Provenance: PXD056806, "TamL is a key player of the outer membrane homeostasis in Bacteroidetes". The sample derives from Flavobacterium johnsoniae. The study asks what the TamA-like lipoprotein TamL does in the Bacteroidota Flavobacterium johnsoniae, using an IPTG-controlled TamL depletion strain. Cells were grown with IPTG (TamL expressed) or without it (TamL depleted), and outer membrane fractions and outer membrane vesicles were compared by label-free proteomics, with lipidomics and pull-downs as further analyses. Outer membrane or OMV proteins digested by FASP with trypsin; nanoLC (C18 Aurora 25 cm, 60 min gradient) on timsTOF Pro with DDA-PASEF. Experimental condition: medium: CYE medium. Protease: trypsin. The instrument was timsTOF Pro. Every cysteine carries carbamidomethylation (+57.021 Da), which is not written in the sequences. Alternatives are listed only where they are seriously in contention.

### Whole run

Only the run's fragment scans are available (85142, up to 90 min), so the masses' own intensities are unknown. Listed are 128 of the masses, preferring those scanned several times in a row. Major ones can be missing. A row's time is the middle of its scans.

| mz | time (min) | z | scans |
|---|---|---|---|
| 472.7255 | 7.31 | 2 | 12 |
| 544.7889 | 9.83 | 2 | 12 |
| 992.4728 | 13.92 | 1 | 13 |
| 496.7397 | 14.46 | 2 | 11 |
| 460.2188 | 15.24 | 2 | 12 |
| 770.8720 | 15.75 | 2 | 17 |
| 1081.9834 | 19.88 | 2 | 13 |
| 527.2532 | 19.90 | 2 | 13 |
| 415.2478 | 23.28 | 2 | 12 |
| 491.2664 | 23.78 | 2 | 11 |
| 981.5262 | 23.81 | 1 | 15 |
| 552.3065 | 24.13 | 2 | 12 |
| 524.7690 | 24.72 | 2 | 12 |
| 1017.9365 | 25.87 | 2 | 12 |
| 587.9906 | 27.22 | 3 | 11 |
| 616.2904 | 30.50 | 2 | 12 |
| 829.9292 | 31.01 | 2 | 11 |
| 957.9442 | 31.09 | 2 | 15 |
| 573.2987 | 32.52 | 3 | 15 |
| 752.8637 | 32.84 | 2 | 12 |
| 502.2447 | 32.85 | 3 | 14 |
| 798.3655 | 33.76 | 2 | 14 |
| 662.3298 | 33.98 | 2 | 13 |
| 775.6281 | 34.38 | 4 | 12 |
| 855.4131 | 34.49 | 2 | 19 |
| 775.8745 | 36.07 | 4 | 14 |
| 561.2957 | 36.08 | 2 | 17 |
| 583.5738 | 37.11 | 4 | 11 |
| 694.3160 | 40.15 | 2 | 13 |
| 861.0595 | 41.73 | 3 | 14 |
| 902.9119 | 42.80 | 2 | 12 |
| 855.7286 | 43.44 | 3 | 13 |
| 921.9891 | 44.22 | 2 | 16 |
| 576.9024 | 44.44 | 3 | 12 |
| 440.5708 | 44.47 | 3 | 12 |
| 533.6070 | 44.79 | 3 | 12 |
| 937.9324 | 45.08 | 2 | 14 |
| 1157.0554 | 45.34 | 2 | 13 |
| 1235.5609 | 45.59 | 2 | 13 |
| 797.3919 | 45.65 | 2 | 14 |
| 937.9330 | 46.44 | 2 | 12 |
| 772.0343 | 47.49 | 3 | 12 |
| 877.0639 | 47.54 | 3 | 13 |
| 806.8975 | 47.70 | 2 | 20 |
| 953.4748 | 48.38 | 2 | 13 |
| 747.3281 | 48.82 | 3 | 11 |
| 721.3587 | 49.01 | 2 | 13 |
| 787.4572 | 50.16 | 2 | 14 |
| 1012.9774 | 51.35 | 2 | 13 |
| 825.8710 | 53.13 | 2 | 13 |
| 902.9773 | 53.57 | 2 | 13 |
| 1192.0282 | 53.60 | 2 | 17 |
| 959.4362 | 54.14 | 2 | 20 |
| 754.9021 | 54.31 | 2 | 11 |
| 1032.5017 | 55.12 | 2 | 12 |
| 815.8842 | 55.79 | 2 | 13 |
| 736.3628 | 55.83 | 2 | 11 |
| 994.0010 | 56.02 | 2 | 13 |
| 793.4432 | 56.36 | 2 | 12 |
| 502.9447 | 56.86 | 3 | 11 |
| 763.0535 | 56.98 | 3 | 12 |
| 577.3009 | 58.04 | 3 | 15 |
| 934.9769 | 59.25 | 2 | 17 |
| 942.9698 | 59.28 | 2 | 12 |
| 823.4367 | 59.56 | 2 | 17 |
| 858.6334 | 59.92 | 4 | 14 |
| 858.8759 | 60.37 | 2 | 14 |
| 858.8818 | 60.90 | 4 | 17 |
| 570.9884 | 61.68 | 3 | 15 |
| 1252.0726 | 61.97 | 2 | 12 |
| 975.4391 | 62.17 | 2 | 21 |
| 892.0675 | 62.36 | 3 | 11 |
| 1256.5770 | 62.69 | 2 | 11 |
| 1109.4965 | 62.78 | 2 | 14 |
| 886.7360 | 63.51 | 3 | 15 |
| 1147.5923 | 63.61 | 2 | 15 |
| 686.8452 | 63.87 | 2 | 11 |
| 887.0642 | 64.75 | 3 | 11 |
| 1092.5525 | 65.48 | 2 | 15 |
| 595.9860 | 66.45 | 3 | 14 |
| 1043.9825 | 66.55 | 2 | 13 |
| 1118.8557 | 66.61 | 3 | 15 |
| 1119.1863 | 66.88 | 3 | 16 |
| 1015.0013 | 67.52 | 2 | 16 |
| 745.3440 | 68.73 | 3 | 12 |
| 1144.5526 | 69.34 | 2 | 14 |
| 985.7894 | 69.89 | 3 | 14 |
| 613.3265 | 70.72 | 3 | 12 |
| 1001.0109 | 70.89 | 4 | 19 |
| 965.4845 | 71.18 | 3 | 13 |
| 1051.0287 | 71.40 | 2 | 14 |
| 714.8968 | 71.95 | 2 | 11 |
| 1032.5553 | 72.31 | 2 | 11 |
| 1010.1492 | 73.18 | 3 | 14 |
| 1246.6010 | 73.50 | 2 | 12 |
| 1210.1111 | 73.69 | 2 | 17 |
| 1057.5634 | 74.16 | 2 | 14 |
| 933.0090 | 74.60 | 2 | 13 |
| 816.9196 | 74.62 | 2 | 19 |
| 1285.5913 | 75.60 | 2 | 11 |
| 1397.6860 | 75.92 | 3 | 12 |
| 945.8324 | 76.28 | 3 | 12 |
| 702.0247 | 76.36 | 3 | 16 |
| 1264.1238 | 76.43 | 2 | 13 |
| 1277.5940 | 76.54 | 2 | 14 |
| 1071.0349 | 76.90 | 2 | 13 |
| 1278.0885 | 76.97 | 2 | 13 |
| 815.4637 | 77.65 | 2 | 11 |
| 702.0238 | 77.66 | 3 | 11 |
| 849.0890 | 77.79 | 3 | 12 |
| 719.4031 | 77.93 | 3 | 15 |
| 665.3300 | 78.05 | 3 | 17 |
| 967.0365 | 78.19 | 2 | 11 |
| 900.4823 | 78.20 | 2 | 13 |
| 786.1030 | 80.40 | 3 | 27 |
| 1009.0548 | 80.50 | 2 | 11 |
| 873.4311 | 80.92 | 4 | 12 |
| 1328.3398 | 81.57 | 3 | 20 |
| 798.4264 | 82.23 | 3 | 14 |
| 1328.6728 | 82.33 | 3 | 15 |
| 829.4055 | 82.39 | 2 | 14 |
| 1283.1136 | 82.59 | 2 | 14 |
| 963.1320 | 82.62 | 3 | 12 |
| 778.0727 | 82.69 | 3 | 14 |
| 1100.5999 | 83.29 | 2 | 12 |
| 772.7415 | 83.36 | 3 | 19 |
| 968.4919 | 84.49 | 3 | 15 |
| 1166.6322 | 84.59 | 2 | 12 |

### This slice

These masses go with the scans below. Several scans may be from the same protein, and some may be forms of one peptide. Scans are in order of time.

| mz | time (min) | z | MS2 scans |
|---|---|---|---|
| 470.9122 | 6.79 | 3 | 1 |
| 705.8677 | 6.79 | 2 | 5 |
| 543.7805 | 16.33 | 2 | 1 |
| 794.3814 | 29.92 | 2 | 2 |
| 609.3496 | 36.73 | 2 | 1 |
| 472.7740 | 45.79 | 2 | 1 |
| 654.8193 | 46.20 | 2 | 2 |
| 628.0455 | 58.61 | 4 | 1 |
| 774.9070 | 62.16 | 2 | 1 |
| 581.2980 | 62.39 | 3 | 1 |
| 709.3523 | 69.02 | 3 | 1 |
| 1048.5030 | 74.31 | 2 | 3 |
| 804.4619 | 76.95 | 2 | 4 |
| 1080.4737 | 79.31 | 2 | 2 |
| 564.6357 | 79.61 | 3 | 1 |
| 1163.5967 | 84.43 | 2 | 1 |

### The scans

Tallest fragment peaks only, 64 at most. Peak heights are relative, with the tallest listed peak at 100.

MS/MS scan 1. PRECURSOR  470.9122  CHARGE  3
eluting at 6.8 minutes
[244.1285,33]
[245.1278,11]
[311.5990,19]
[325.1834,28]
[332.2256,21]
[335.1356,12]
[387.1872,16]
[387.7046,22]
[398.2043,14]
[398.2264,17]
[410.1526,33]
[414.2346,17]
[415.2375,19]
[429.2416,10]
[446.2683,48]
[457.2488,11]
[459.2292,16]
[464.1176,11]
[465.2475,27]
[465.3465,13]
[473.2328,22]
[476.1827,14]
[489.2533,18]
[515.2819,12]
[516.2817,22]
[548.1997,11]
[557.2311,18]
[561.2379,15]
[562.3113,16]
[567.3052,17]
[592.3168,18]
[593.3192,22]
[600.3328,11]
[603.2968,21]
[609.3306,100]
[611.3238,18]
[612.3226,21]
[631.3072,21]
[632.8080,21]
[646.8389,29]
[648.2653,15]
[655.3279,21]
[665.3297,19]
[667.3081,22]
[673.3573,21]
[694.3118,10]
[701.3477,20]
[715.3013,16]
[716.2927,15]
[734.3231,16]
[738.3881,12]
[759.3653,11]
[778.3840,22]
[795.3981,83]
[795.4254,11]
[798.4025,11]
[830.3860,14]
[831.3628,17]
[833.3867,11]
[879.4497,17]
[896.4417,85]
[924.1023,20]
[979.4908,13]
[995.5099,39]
Sequence: TADKVTGEYNGKK 0.99
Protein: Colicin import membrane protein (Fjoh_0540, A5FMK2)
Fragment assignments: 244.13 = internal DK; 332.23 = y3; 335.14 = internal YNG; 387.19 = internal VTGE; 398.20 = y7^2; 414.23 = internal ADKV; 429.24 = y4-NH3; 446.27 = y4; 489.25 = y9-H2O^2; 515.28 = b5; 562.31 = y10^2; 592.32 = y5-NH3; 609.33 = y5; 632.81 = b12^2; 646.84 = y12-NH3^2; 655.33 = y12^2; 673.36 = b7; 738.39 = y6; 778.38 = y7-NH3; 795.40 = y7; 896.44 = y8; 995.51 = y9

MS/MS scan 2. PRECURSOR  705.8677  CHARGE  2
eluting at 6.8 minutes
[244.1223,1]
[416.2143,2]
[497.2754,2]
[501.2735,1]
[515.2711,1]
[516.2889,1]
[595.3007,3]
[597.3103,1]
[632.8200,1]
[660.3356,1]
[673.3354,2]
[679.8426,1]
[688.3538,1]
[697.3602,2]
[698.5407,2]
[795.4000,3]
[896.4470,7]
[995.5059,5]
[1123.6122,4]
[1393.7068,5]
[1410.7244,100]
Sequence: TADKVTGEYNGKK 0.90
Protein: Colicin import membrane protein (Fjoh_0540, A5FMK2)
Fragment assignments: 416.21 = b4; 497.28 = b5-H2O; 795.40 = y7; 896.45 = y8; 1123.61 = y10; 1410.72 = precursor

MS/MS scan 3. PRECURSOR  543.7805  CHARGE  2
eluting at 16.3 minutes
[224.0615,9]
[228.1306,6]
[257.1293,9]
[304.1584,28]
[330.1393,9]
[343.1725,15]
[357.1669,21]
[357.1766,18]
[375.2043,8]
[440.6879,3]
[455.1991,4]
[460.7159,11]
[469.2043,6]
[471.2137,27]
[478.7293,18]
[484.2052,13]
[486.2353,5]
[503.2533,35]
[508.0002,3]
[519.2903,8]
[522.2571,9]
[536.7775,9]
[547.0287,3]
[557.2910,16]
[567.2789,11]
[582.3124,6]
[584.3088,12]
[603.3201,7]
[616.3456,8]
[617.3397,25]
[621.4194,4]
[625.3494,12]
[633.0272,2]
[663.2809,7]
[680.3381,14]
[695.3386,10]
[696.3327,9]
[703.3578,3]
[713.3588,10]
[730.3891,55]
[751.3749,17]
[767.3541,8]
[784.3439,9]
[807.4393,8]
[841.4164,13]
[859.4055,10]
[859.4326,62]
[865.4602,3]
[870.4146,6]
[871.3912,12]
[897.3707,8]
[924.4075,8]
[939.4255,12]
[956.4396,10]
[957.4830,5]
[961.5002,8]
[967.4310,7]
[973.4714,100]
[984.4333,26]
Sequence: INENLQAER 0.99
Protein: Uncharacterized protein (Fjoh_2120, A5FI15)
Fragment assignments: 228.13 = b2; 304.16 = y2; 357.18 = b3; 375.20 = y3; 471.21 = b4; 478.73 = y8-NH3^2; 486.24 = y4-NH3; 503.25 = y4; 567.28 = b5-NH3; 584.31 = b5; 616.35 = y5; 695.34 = b6-NH3; 713.36 = y6-NH3; 730.39 = y6; 841.42 = y7-H2O; 859.43 = y7; 956.44 = y8-NH3; 973.47 = y8

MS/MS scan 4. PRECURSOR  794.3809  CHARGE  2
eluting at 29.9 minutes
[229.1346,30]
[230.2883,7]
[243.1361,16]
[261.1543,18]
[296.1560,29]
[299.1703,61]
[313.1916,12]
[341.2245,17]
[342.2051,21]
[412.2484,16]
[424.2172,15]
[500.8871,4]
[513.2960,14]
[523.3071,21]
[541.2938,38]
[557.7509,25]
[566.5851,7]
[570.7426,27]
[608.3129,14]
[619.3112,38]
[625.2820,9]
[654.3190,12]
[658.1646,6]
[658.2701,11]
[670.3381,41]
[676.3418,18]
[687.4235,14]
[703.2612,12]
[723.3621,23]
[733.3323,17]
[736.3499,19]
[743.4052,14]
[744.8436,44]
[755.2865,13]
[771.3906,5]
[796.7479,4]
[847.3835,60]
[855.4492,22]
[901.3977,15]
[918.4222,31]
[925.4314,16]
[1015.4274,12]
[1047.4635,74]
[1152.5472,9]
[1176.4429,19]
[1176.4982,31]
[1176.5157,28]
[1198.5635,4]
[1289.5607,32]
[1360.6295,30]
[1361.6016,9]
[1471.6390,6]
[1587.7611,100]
Sequence: unknown

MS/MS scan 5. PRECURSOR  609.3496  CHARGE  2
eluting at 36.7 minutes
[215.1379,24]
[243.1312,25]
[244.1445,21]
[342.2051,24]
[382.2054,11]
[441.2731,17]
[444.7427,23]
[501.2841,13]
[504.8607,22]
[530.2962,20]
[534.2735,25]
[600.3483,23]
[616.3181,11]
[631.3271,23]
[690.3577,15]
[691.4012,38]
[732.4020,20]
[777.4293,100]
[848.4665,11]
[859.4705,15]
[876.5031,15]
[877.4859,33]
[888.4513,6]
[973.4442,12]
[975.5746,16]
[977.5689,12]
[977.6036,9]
Sequence: EIVVSFNGKPK 0.90
Protein: Peptidase family M1, membrane alanine aminopeptidase (Fjoh_2867, A5FFZ0)
Fragment assignments: 215.14 = a2; 243.13 = b2; 342.21 = b3; 441.27 = b4; 600.35 = precursor-H2O^2; 777.43 = y7; 859.47 = y8-NH3; 876.50 = y8; 975.57 = y9

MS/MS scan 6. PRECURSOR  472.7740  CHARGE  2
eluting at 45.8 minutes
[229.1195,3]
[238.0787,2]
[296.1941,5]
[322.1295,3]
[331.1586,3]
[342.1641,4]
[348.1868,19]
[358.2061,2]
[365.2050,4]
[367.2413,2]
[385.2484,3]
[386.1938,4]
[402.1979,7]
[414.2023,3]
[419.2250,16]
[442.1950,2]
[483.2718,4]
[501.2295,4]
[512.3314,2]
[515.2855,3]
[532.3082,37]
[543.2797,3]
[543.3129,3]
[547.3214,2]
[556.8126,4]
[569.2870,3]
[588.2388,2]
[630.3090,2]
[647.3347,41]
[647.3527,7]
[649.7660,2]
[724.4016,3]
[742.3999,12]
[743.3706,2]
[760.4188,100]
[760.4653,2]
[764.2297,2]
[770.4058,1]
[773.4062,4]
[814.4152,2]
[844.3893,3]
Sequence: AILDLANSK 0.99
Protein: ATP synthase subunit delta (atpH, A5FL33)
Fragment assignments: 229.12 = internal LD; 331.16 = y3-NH3; 348.19 = y3; 402.20 = y4-NH3; 419.23 = y4; 515.29 = y5-NH3; 532.31 = y5; 630.31 = y6-NH3; 647.33 = y6; 760.42 = y7

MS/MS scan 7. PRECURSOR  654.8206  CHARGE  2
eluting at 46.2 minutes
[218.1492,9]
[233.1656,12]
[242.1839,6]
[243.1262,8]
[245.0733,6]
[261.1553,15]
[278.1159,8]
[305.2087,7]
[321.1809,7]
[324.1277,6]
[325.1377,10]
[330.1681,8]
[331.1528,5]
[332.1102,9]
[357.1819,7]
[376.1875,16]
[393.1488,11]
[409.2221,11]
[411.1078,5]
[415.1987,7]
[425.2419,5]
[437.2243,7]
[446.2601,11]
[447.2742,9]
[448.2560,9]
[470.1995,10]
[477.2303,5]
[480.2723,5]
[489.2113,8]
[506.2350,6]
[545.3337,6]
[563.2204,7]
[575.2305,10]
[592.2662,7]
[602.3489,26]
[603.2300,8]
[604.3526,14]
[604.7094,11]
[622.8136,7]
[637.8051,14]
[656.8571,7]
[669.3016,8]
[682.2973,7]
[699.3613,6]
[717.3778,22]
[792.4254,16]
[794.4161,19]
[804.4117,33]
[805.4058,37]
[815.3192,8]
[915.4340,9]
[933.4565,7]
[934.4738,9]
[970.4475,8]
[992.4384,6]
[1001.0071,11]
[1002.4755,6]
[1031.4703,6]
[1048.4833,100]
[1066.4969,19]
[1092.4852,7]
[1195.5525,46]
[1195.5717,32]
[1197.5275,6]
Sequence: LFDESN[Deamidated]GVEVAK 0.99
Protein: ATP synthase subunit delta (atpH, A5FL33)
Fragment assignments: 218.15 = y2; 233.17 = a2; 261.16 = b2; 332.11 = internal DES; 376.19 = b3; 446.26 = y4; 545.33 = y5; 592.27 = b5; 602.35 = y6; 699.36 = y7-H2O; 717.38 = y7; 804.41 = y8; 915.43 = y9-H2O; 933.46 = y9; 992.44 = b9; 1031.47 = y10-NH3; 1048.48 = y10; 1195.55 = y11

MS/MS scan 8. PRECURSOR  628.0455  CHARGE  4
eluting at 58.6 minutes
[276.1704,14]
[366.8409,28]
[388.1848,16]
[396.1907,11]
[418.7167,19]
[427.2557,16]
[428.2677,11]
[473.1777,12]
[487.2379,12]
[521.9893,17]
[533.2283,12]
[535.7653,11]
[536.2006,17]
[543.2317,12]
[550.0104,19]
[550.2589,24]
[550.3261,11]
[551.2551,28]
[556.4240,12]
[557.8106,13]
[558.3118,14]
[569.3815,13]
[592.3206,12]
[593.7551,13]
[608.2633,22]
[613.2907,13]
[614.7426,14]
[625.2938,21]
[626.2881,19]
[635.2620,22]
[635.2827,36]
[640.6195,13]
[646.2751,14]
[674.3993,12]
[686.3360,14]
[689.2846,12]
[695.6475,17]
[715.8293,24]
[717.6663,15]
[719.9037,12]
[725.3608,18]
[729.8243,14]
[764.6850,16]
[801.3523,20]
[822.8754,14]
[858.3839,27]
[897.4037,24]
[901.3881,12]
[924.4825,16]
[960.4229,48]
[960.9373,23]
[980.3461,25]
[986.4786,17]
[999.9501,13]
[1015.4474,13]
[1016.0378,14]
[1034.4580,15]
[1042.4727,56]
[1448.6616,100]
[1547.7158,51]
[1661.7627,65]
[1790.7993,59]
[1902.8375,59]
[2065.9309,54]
Sequence: AIELYEENVAEDFKGNHPYDR 0.99
Protein: Uncharacterized protein (Fjoh_2120, A5FI15)
Fragment assignments: 427.26 = b4; 533.23 = y4-NH3; 536.20 = internal YEEN; 550.26 = y4; 640.62 = y16^3; 715.83 = y12-H2O^2; 801.35 = y6; 822.88 = y14-NH3^2; 858.38 = y7; 960.42 = y16^2; 986.48 = y8; 1448.66 = y12; 1547.72 = y13; 1661.76 = y14; 1790.80 = y15; 1902.84 = y16-NH3

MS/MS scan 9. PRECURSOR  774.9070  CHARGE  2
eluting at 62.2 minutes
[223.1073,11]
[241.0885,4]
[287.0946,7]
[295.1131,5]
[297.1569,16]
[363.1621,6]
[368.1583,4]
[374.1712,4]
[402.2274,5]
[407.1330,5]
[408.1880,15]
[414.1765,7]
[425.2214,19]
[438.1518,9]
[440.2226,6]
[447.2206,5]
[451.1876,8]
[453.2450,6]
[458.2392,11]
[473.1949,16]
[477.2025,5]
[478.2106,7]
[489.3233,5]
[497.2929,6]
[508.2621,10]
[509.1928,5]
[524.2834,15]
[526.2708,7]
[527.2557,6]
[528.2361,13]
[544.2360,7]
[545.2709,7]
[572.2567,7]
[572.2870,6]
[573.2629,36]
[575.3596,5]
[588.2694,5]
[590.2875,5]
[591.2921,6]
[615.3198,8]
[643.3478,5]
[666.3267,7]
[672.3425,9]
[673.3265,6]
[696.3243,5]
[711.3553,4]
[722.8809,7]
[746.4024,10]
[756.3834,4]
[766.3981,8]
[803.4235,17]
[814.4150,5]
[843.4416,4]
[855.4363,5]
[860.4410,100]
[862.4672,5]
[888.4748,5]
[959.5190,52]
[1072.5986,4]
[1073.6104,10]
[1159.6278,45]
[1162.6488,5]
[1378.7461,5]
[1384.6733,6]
Sequence: NGAFSLVGGGDSVAAVK 0.90
Protein: Phosphoglycerate kinase (pgk, A0A1M6PP41)
Fragment assignments: 477.20 = b5; 572.29 = b6-H2O; 573.26 = b6-NH3; 590.29 = b6; 672.34 = b7-NH3; 746.40 = y8; 766.40 = precursor-NH3^2; 803.42 = y9; 860.44 = b10; 959.52 = y11; 1072.60 = y12; 1159.63 = y13; 1384.67 = b16-H2O

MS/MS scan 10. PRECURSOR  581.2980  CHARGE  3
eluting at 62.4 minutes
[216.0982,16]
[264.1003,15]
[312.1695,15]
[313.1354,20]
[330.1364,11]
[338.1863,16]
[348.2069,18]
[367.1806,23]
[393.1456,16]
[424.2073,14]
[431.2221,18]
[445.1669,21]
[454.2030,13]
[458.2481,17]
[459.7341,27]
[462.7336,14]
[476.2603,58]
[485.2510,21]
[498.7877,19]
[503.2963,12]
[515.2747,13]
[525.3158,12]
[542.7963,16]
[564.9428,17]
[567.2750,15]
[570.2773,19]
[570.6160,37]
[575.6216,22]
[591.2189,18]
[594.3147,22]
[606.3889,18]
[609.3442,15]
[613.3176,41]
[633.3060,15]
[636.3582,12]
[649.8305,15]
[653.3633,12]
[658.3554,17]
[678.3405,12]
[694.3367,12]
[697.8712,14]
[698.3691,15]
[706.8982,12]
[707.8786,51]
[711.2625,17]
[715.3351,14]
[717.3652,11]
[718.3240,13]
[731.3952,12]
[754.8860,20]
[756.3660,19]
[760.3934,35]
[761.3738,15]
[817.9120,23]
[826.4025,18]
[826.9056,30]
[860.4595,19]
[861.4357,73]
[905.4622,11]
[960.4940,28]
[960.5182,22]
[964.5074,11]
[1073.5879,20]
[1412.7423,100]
Sequence: TNNPNQLVTFHPFGR 0.99
Protein: Glycoside hydrolase (BKM63_19775, A0A1J7BNN6)
Fragment assignments: 216.10 = b2; 330.14 = b3; 431.22 = y7^2; 454.20 = internal NPNQ; 458.25 = y4-H2O; 476.26 = y4; 485.25 = internal VTFH; 575.62 = precursor-NH3^3; 613.32 = y5; 649.83 = y11-NH3^2; 653.36 = internal PNQLVT; 658.36 = y11^2; 697.87 = y12-H2O^2; 698.37 = y12-NH3^2; 754.89 = y13-H2O^2; 760.39 = y6; 861.44 = y7; 960.49 = y8; 1073.59 = y9; 1412.74 = y12

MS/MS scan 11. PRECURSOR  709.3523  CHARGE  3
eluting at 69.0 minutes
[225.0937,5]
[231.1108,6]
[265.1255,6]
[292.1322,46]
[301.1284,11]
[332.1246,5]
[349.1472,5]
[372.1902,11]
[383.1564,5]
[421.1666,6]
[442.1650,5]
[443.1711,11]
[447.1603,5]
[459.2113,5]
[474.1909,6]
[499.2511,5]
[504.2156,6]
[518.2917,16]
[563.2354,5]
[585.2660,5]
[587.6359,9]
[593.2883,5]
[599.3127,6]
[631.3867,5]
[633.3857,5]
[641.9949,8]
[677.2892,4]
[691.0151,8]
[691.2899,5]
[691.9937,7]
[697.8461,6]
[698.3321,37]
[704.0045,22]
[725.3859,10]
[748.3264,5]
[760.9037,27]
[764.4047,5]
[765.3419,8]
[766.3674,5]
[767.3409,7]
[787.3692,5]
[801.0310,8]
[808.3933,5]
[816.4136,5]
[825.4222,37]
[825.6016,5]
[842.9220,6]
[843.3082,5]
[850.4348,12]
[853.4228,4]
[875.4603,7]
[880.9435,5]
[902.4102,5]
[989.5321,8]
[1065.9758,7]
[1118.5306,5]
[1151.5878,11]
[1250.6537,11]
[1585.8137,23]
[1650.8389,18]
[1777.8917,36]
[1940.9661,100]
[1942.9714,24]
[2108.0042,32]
Sequence: GQYQEAAQVYEDILKENK 0.99
Protein: BatE-like protein (Fjoh_0723, A5FM15)
Fragment assignments: 332.12 = b3-NH3; 349.15 = b3; 372.19 = y3-H2O; 518.29 = y4; 631.39 = y5; 677.29 = b6; 725.39 = y12^2; 748.33 = b7; 760.90 = y13^2; 816.41 = y14-H2O^2; 825.42 = y14^2; 880.94 = y15-NH3^2; 1151.59 = y9; 1250.65 = y10; 1777.89 = y15; 1940.97 = y16

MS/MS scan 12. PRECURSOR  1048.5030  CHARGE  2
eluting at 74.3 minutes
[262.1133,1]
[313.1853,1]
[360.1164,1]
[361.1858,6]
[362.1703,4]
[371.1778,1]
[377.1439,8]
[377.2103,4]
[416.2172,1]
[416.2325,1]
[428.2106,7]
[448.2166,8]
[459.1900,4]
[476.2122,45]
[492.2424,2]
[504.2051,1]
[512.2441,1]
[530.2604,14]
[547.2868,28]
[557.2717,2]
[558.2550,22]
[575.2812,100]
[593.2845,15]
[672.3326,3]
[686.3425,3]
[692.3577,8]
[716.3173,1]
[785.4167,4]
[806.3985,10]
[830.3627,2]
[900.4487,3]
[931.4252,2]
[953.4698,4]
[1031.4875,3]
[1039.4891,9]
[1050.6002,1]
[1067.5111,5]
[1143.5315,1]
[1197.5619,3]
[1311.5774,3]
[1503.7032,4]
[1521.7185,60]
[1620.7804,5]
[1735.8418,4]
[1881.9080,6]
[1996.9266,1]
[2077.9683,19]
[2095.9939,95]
Sequence: VDFNVPLDENFNVTDTTR 0.99
Protein: Phosphoglycerate kinase (pgk, A0A1M6PP41)
Fragment assignments: 361.19 = internal FNV; 362.17 = b3; 377.14 = internal DFN; 377.21 = y3; 448.22 = a4; 459.19 = b4-NH3; 476.21 = b4; 492.24 = y4; 547.29 = a5; 557.27 = b5-H2O; 558.26 = b5-NH3; 575.28 = b5; 593.28 = y5; 672.33 = b6; 692.36 = y6; 785.42 = b7; 806.40 = y7; 900.45 = b8; 953.47 = y8; 1039.49 = precursor-H2O^2; 1067.51 = y9; 1143.53 = b10; 1311.58 = y11; 1503.70 = b13; 1521.72 = y13; 1620.78 = y14; 1881.91 = y16; 1996.93 = y17; 2095.99 = precursor

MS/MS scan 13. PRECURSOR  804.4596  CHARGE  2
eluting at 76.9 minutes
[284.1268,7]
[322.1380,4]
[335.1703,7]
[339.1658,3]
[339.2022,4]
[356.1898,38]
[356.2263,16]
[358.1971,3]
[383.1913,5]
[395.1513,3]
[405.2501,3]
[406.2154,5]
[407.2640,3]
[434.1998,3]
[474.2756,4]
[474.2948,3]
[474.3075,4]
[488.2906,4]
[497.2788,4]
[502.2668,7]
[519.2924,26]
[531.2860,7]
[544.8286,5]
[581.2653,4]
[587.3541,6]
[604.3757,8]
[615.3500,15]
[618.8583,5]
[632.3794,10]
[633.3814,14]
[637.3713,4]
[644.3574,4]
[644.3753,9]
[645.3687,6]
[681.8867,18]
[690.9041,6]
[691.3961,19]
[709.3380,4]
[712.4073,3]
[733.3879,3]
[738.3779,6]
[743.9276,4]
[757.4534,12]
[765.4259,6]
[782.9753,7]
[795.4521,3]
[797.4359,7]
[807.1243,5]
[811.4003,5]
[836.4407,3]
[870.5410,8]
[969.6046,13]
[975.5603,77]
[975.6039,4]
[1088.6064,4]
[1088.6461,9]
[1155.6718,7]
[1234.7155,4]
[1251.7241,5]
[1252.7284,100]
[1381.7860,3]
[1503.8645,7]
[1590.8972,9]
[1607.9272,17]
Sequence: NLQPGEVLLLENLR 0.99
Protein: Phosphoglycerate kinase (pgk, A0A1M6PP41)
Fragment assignments: 339.17 = b3-NH3; 339.20 = internal LQP; 356.19 = b3; 383.19 = internal PGEV; 531.29 = y4; 644.38 = y5; 681.89 = y12-H2O^2; 690.90 = y12^2; 738.38 = b7; 757.45 = y6; 795.45 = precursor-H2O^2; 870.54 = y7; 969.60 = y8; 1155.67 = y10; 1234.72 = y11-H2O; 1252.73 = y11

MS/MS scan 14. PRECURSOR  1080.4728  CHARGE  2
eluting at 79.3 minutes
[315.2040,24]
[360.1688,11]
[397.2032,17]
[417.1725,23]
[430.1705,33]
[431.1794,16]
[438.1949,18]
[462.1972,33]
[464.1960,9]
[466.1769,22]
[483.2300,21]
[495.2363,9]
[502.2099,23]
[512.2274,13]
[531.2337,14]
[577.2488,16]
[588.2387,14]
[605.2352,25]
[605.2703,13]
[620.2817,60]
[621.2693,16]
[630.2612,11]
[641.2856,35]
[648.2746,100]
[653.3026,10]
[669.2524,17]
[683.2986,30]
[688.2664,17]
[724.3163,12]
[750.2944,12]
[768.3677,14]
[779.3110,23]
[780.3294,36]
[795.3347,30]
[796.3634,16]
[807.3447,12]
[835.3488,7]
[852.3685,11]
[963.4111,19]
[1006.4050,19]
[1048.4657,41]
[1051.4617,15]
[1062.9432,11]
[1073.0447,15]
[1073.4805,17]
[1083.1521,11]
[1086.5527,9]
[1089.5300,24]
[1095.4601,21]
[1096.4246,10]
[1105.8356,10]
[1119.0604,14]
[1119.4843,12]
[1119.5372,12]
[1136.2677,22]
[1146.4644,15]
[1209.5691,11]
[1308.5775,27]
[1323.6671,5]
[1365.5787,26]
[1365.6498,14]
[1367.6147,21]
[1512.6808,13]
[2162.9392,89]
Sequence: AFENWFGPYPFYEDSYK 0.99
Protein: Peptidase family M1, membrane alanine aminopeptidase (Fjoh_2867, A5FFZ0)
Fragment assignments: 397.20 = y3; 430.17 = internal ENW; 462.20 = b4; 512.23 = y4; 620.28 = a5; 630.26 = b5-H2O; 641.29 = y5; 648.27 = b5; 683.30 = y11^2; 795.33 = b6; 835.35 = b7-NH3; 852.37 = b7; 1048.47 = y8; 1095.46 = b9-NH3; 1308.58 = y10; 1365.58 = y11; 1512.68 = y12

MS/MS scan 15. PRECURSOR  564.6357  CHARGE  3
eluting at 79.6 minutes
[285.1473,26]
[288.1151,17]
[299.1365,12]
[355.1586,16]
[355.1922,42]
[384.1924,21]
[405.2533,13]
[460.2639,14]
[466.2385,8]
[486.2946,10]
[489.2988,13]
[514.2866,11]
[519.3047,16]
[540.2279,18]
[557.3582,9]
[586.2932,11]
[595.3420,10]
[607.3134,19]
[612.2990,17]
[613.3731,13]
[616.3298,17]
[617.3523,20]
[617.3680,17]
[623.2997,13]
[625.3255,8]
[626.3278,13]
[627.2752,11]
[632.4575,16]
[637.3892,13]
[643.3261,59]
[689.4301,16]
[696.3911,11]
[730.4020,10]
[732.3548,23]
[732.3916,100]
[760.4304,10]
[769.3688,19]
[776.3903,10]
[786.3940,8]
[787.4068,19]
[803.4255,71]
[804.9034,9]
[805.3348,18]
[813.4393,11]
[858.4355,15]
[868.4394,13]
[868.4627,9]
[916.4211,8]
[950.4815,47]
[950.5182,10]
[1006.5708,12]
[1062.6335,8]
Sequence: ESALLEVFADVNGVTK 0.90
Protein: ATP synthase subunit delta (atpH, A5FL33)
Fragment assignments: 288.12 = b3; 486.29 = a5; 514.29 = b5; 617.37 = y6; 625.33 = b6-H2O; 643.33 = b6; 732.39 = y7; 786.39 = y8-NH3; 803.43 = y8; 950.48 = y9

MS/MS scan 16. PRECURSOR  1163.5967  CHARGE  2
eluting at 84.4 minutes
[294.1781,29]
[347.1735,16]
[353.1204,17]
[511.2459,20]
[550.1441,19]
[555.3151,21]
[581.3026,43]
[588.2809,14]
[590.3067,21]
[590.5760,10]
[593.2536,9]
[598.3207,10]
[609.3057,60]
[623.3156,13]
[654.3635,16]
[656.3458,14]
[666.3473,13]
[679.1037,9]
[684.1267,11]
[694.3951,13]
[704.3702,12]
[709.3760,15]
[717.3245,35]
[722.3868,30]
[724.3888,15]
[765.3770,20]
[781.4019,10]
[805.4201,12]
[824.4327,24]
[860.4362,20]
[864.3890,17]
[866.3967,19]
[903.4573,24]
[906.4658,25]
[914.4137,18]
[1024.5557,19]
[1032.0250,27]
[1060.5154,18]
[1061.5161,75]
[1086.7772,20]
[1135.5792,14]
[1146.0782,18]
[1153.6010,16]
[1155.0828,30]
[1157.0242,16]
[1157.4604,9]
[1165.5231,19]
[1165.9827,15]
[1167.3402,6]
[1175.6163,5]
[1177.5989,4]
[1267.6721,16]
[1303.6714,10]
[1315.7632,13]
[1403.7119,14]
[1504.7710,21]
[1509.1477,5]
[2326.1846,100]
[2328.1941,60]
Sequence: VFAQYLTTTQIPVFEYMFK 0.90
Protein: Peptidase family M1, membrane alanine aminopeptidase (Fjoh_2867, A5FFZ0)
Fragment assignments: 294.18 = y2; 581.30 = a5; 588.28 = y4; 609.31 = b5; 694.40 = a6; 704.37 = b6-H2O; 717.32 = y5; 722.39 = b6; 805.42 = b7-H2O; 864.39 = y6; 906.47 = b8-H2O; 1032.03 = y17-NH3^2; 1060.52 = y8; 1135.58 = b10-H2O; 1153.60 = b10; 1155.08 = precursor-NH3^2; 2326.18 = precursor

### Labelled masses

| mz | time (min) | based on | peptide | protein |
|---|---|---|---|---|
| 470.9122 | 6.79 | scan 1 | TADKVTGEYNGKK | Colicin import membrane protein (A5FMK2) |
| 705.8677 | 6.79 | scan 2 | TADKVTGEYNGKK | Colicin import membrane protein (A5FMK2) |
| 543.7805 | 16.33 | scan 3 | INENLQAER | Uncharacterized protein (A5FI15) |
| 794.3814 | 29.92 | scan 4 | unlabelled | - |
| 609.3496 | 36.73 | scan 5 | EIVVSFNGKPK | Peptidase family M1, membrane alanine aminopeptidase (A5FFZ0) |
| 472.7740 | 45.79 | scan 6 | AILDLANSK | atpH |
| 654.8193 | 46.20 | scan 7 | LFDESN[Deamidated]GVEVAK | atpH |
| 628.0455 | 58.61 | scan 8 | AIELYEENVAEDFKGNHPYDR | Uncharacterized protein (A5FI15) |
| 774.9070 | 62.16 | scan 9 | NGAFSLVGGGDSVAAVK | pgk |
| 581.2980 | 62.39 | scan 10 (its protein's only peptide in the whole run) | TNNPNQLVTFHPFGR | Glycoside hydrolase (A0A1J7BNN6) (rests on one peptide) |
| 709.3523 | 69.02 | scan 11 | GQYQEAAQVYEDILKENK | BatE-like protein (A5FM15) |
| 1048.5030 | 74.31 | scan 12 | VDFNVPLDENFNVTDTTR | pgk |
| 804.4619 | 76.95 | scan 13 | NLQPGEVLLLENLR | pgk |
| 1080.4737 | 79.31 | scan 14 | AFENWFGPYPFYEDSYK | Peptidase family M1, membrane alanine aminopeptidase (A5FFZ0) |
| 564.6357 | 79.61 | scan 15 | ESALLEVFADVNGVTK | atpH |
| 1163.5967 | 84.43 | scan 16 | VFAQYLTTTQIPVFEYMFK | Peptidase family M1, membrane alanine aminopeptidase (A5FFZ0) |

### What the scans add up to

- Scans 3 and 8: 2 peptides of Uncharacterized protein (Fjoh_2120, A5FI15). These scans cover residues 3-11 and 27-47 of its 113 residues.
- Scans 5, 14 and 16: 3 peptides of Peptidase family M1, membrane alanine aminopeptidase (Fjoh_2867, A5FFZ0). These scans cover residues 127-137, 278-294 and 470-488 of its 551 residues.
- Scans 6, 7 and 15: 3 peptides of ATP synthase subunit delta (atpH, A5FL33). These scans cover residues 13-21, 59-74 and 99-110 of its 177 residues.
- Scans 9, 12 and 13: 3 peptides of Phosphoglycerate kinase (pgk, A0A1M6PP41). These scans cover residues 18-35, 103-116 and 344-360 of its 395 residues.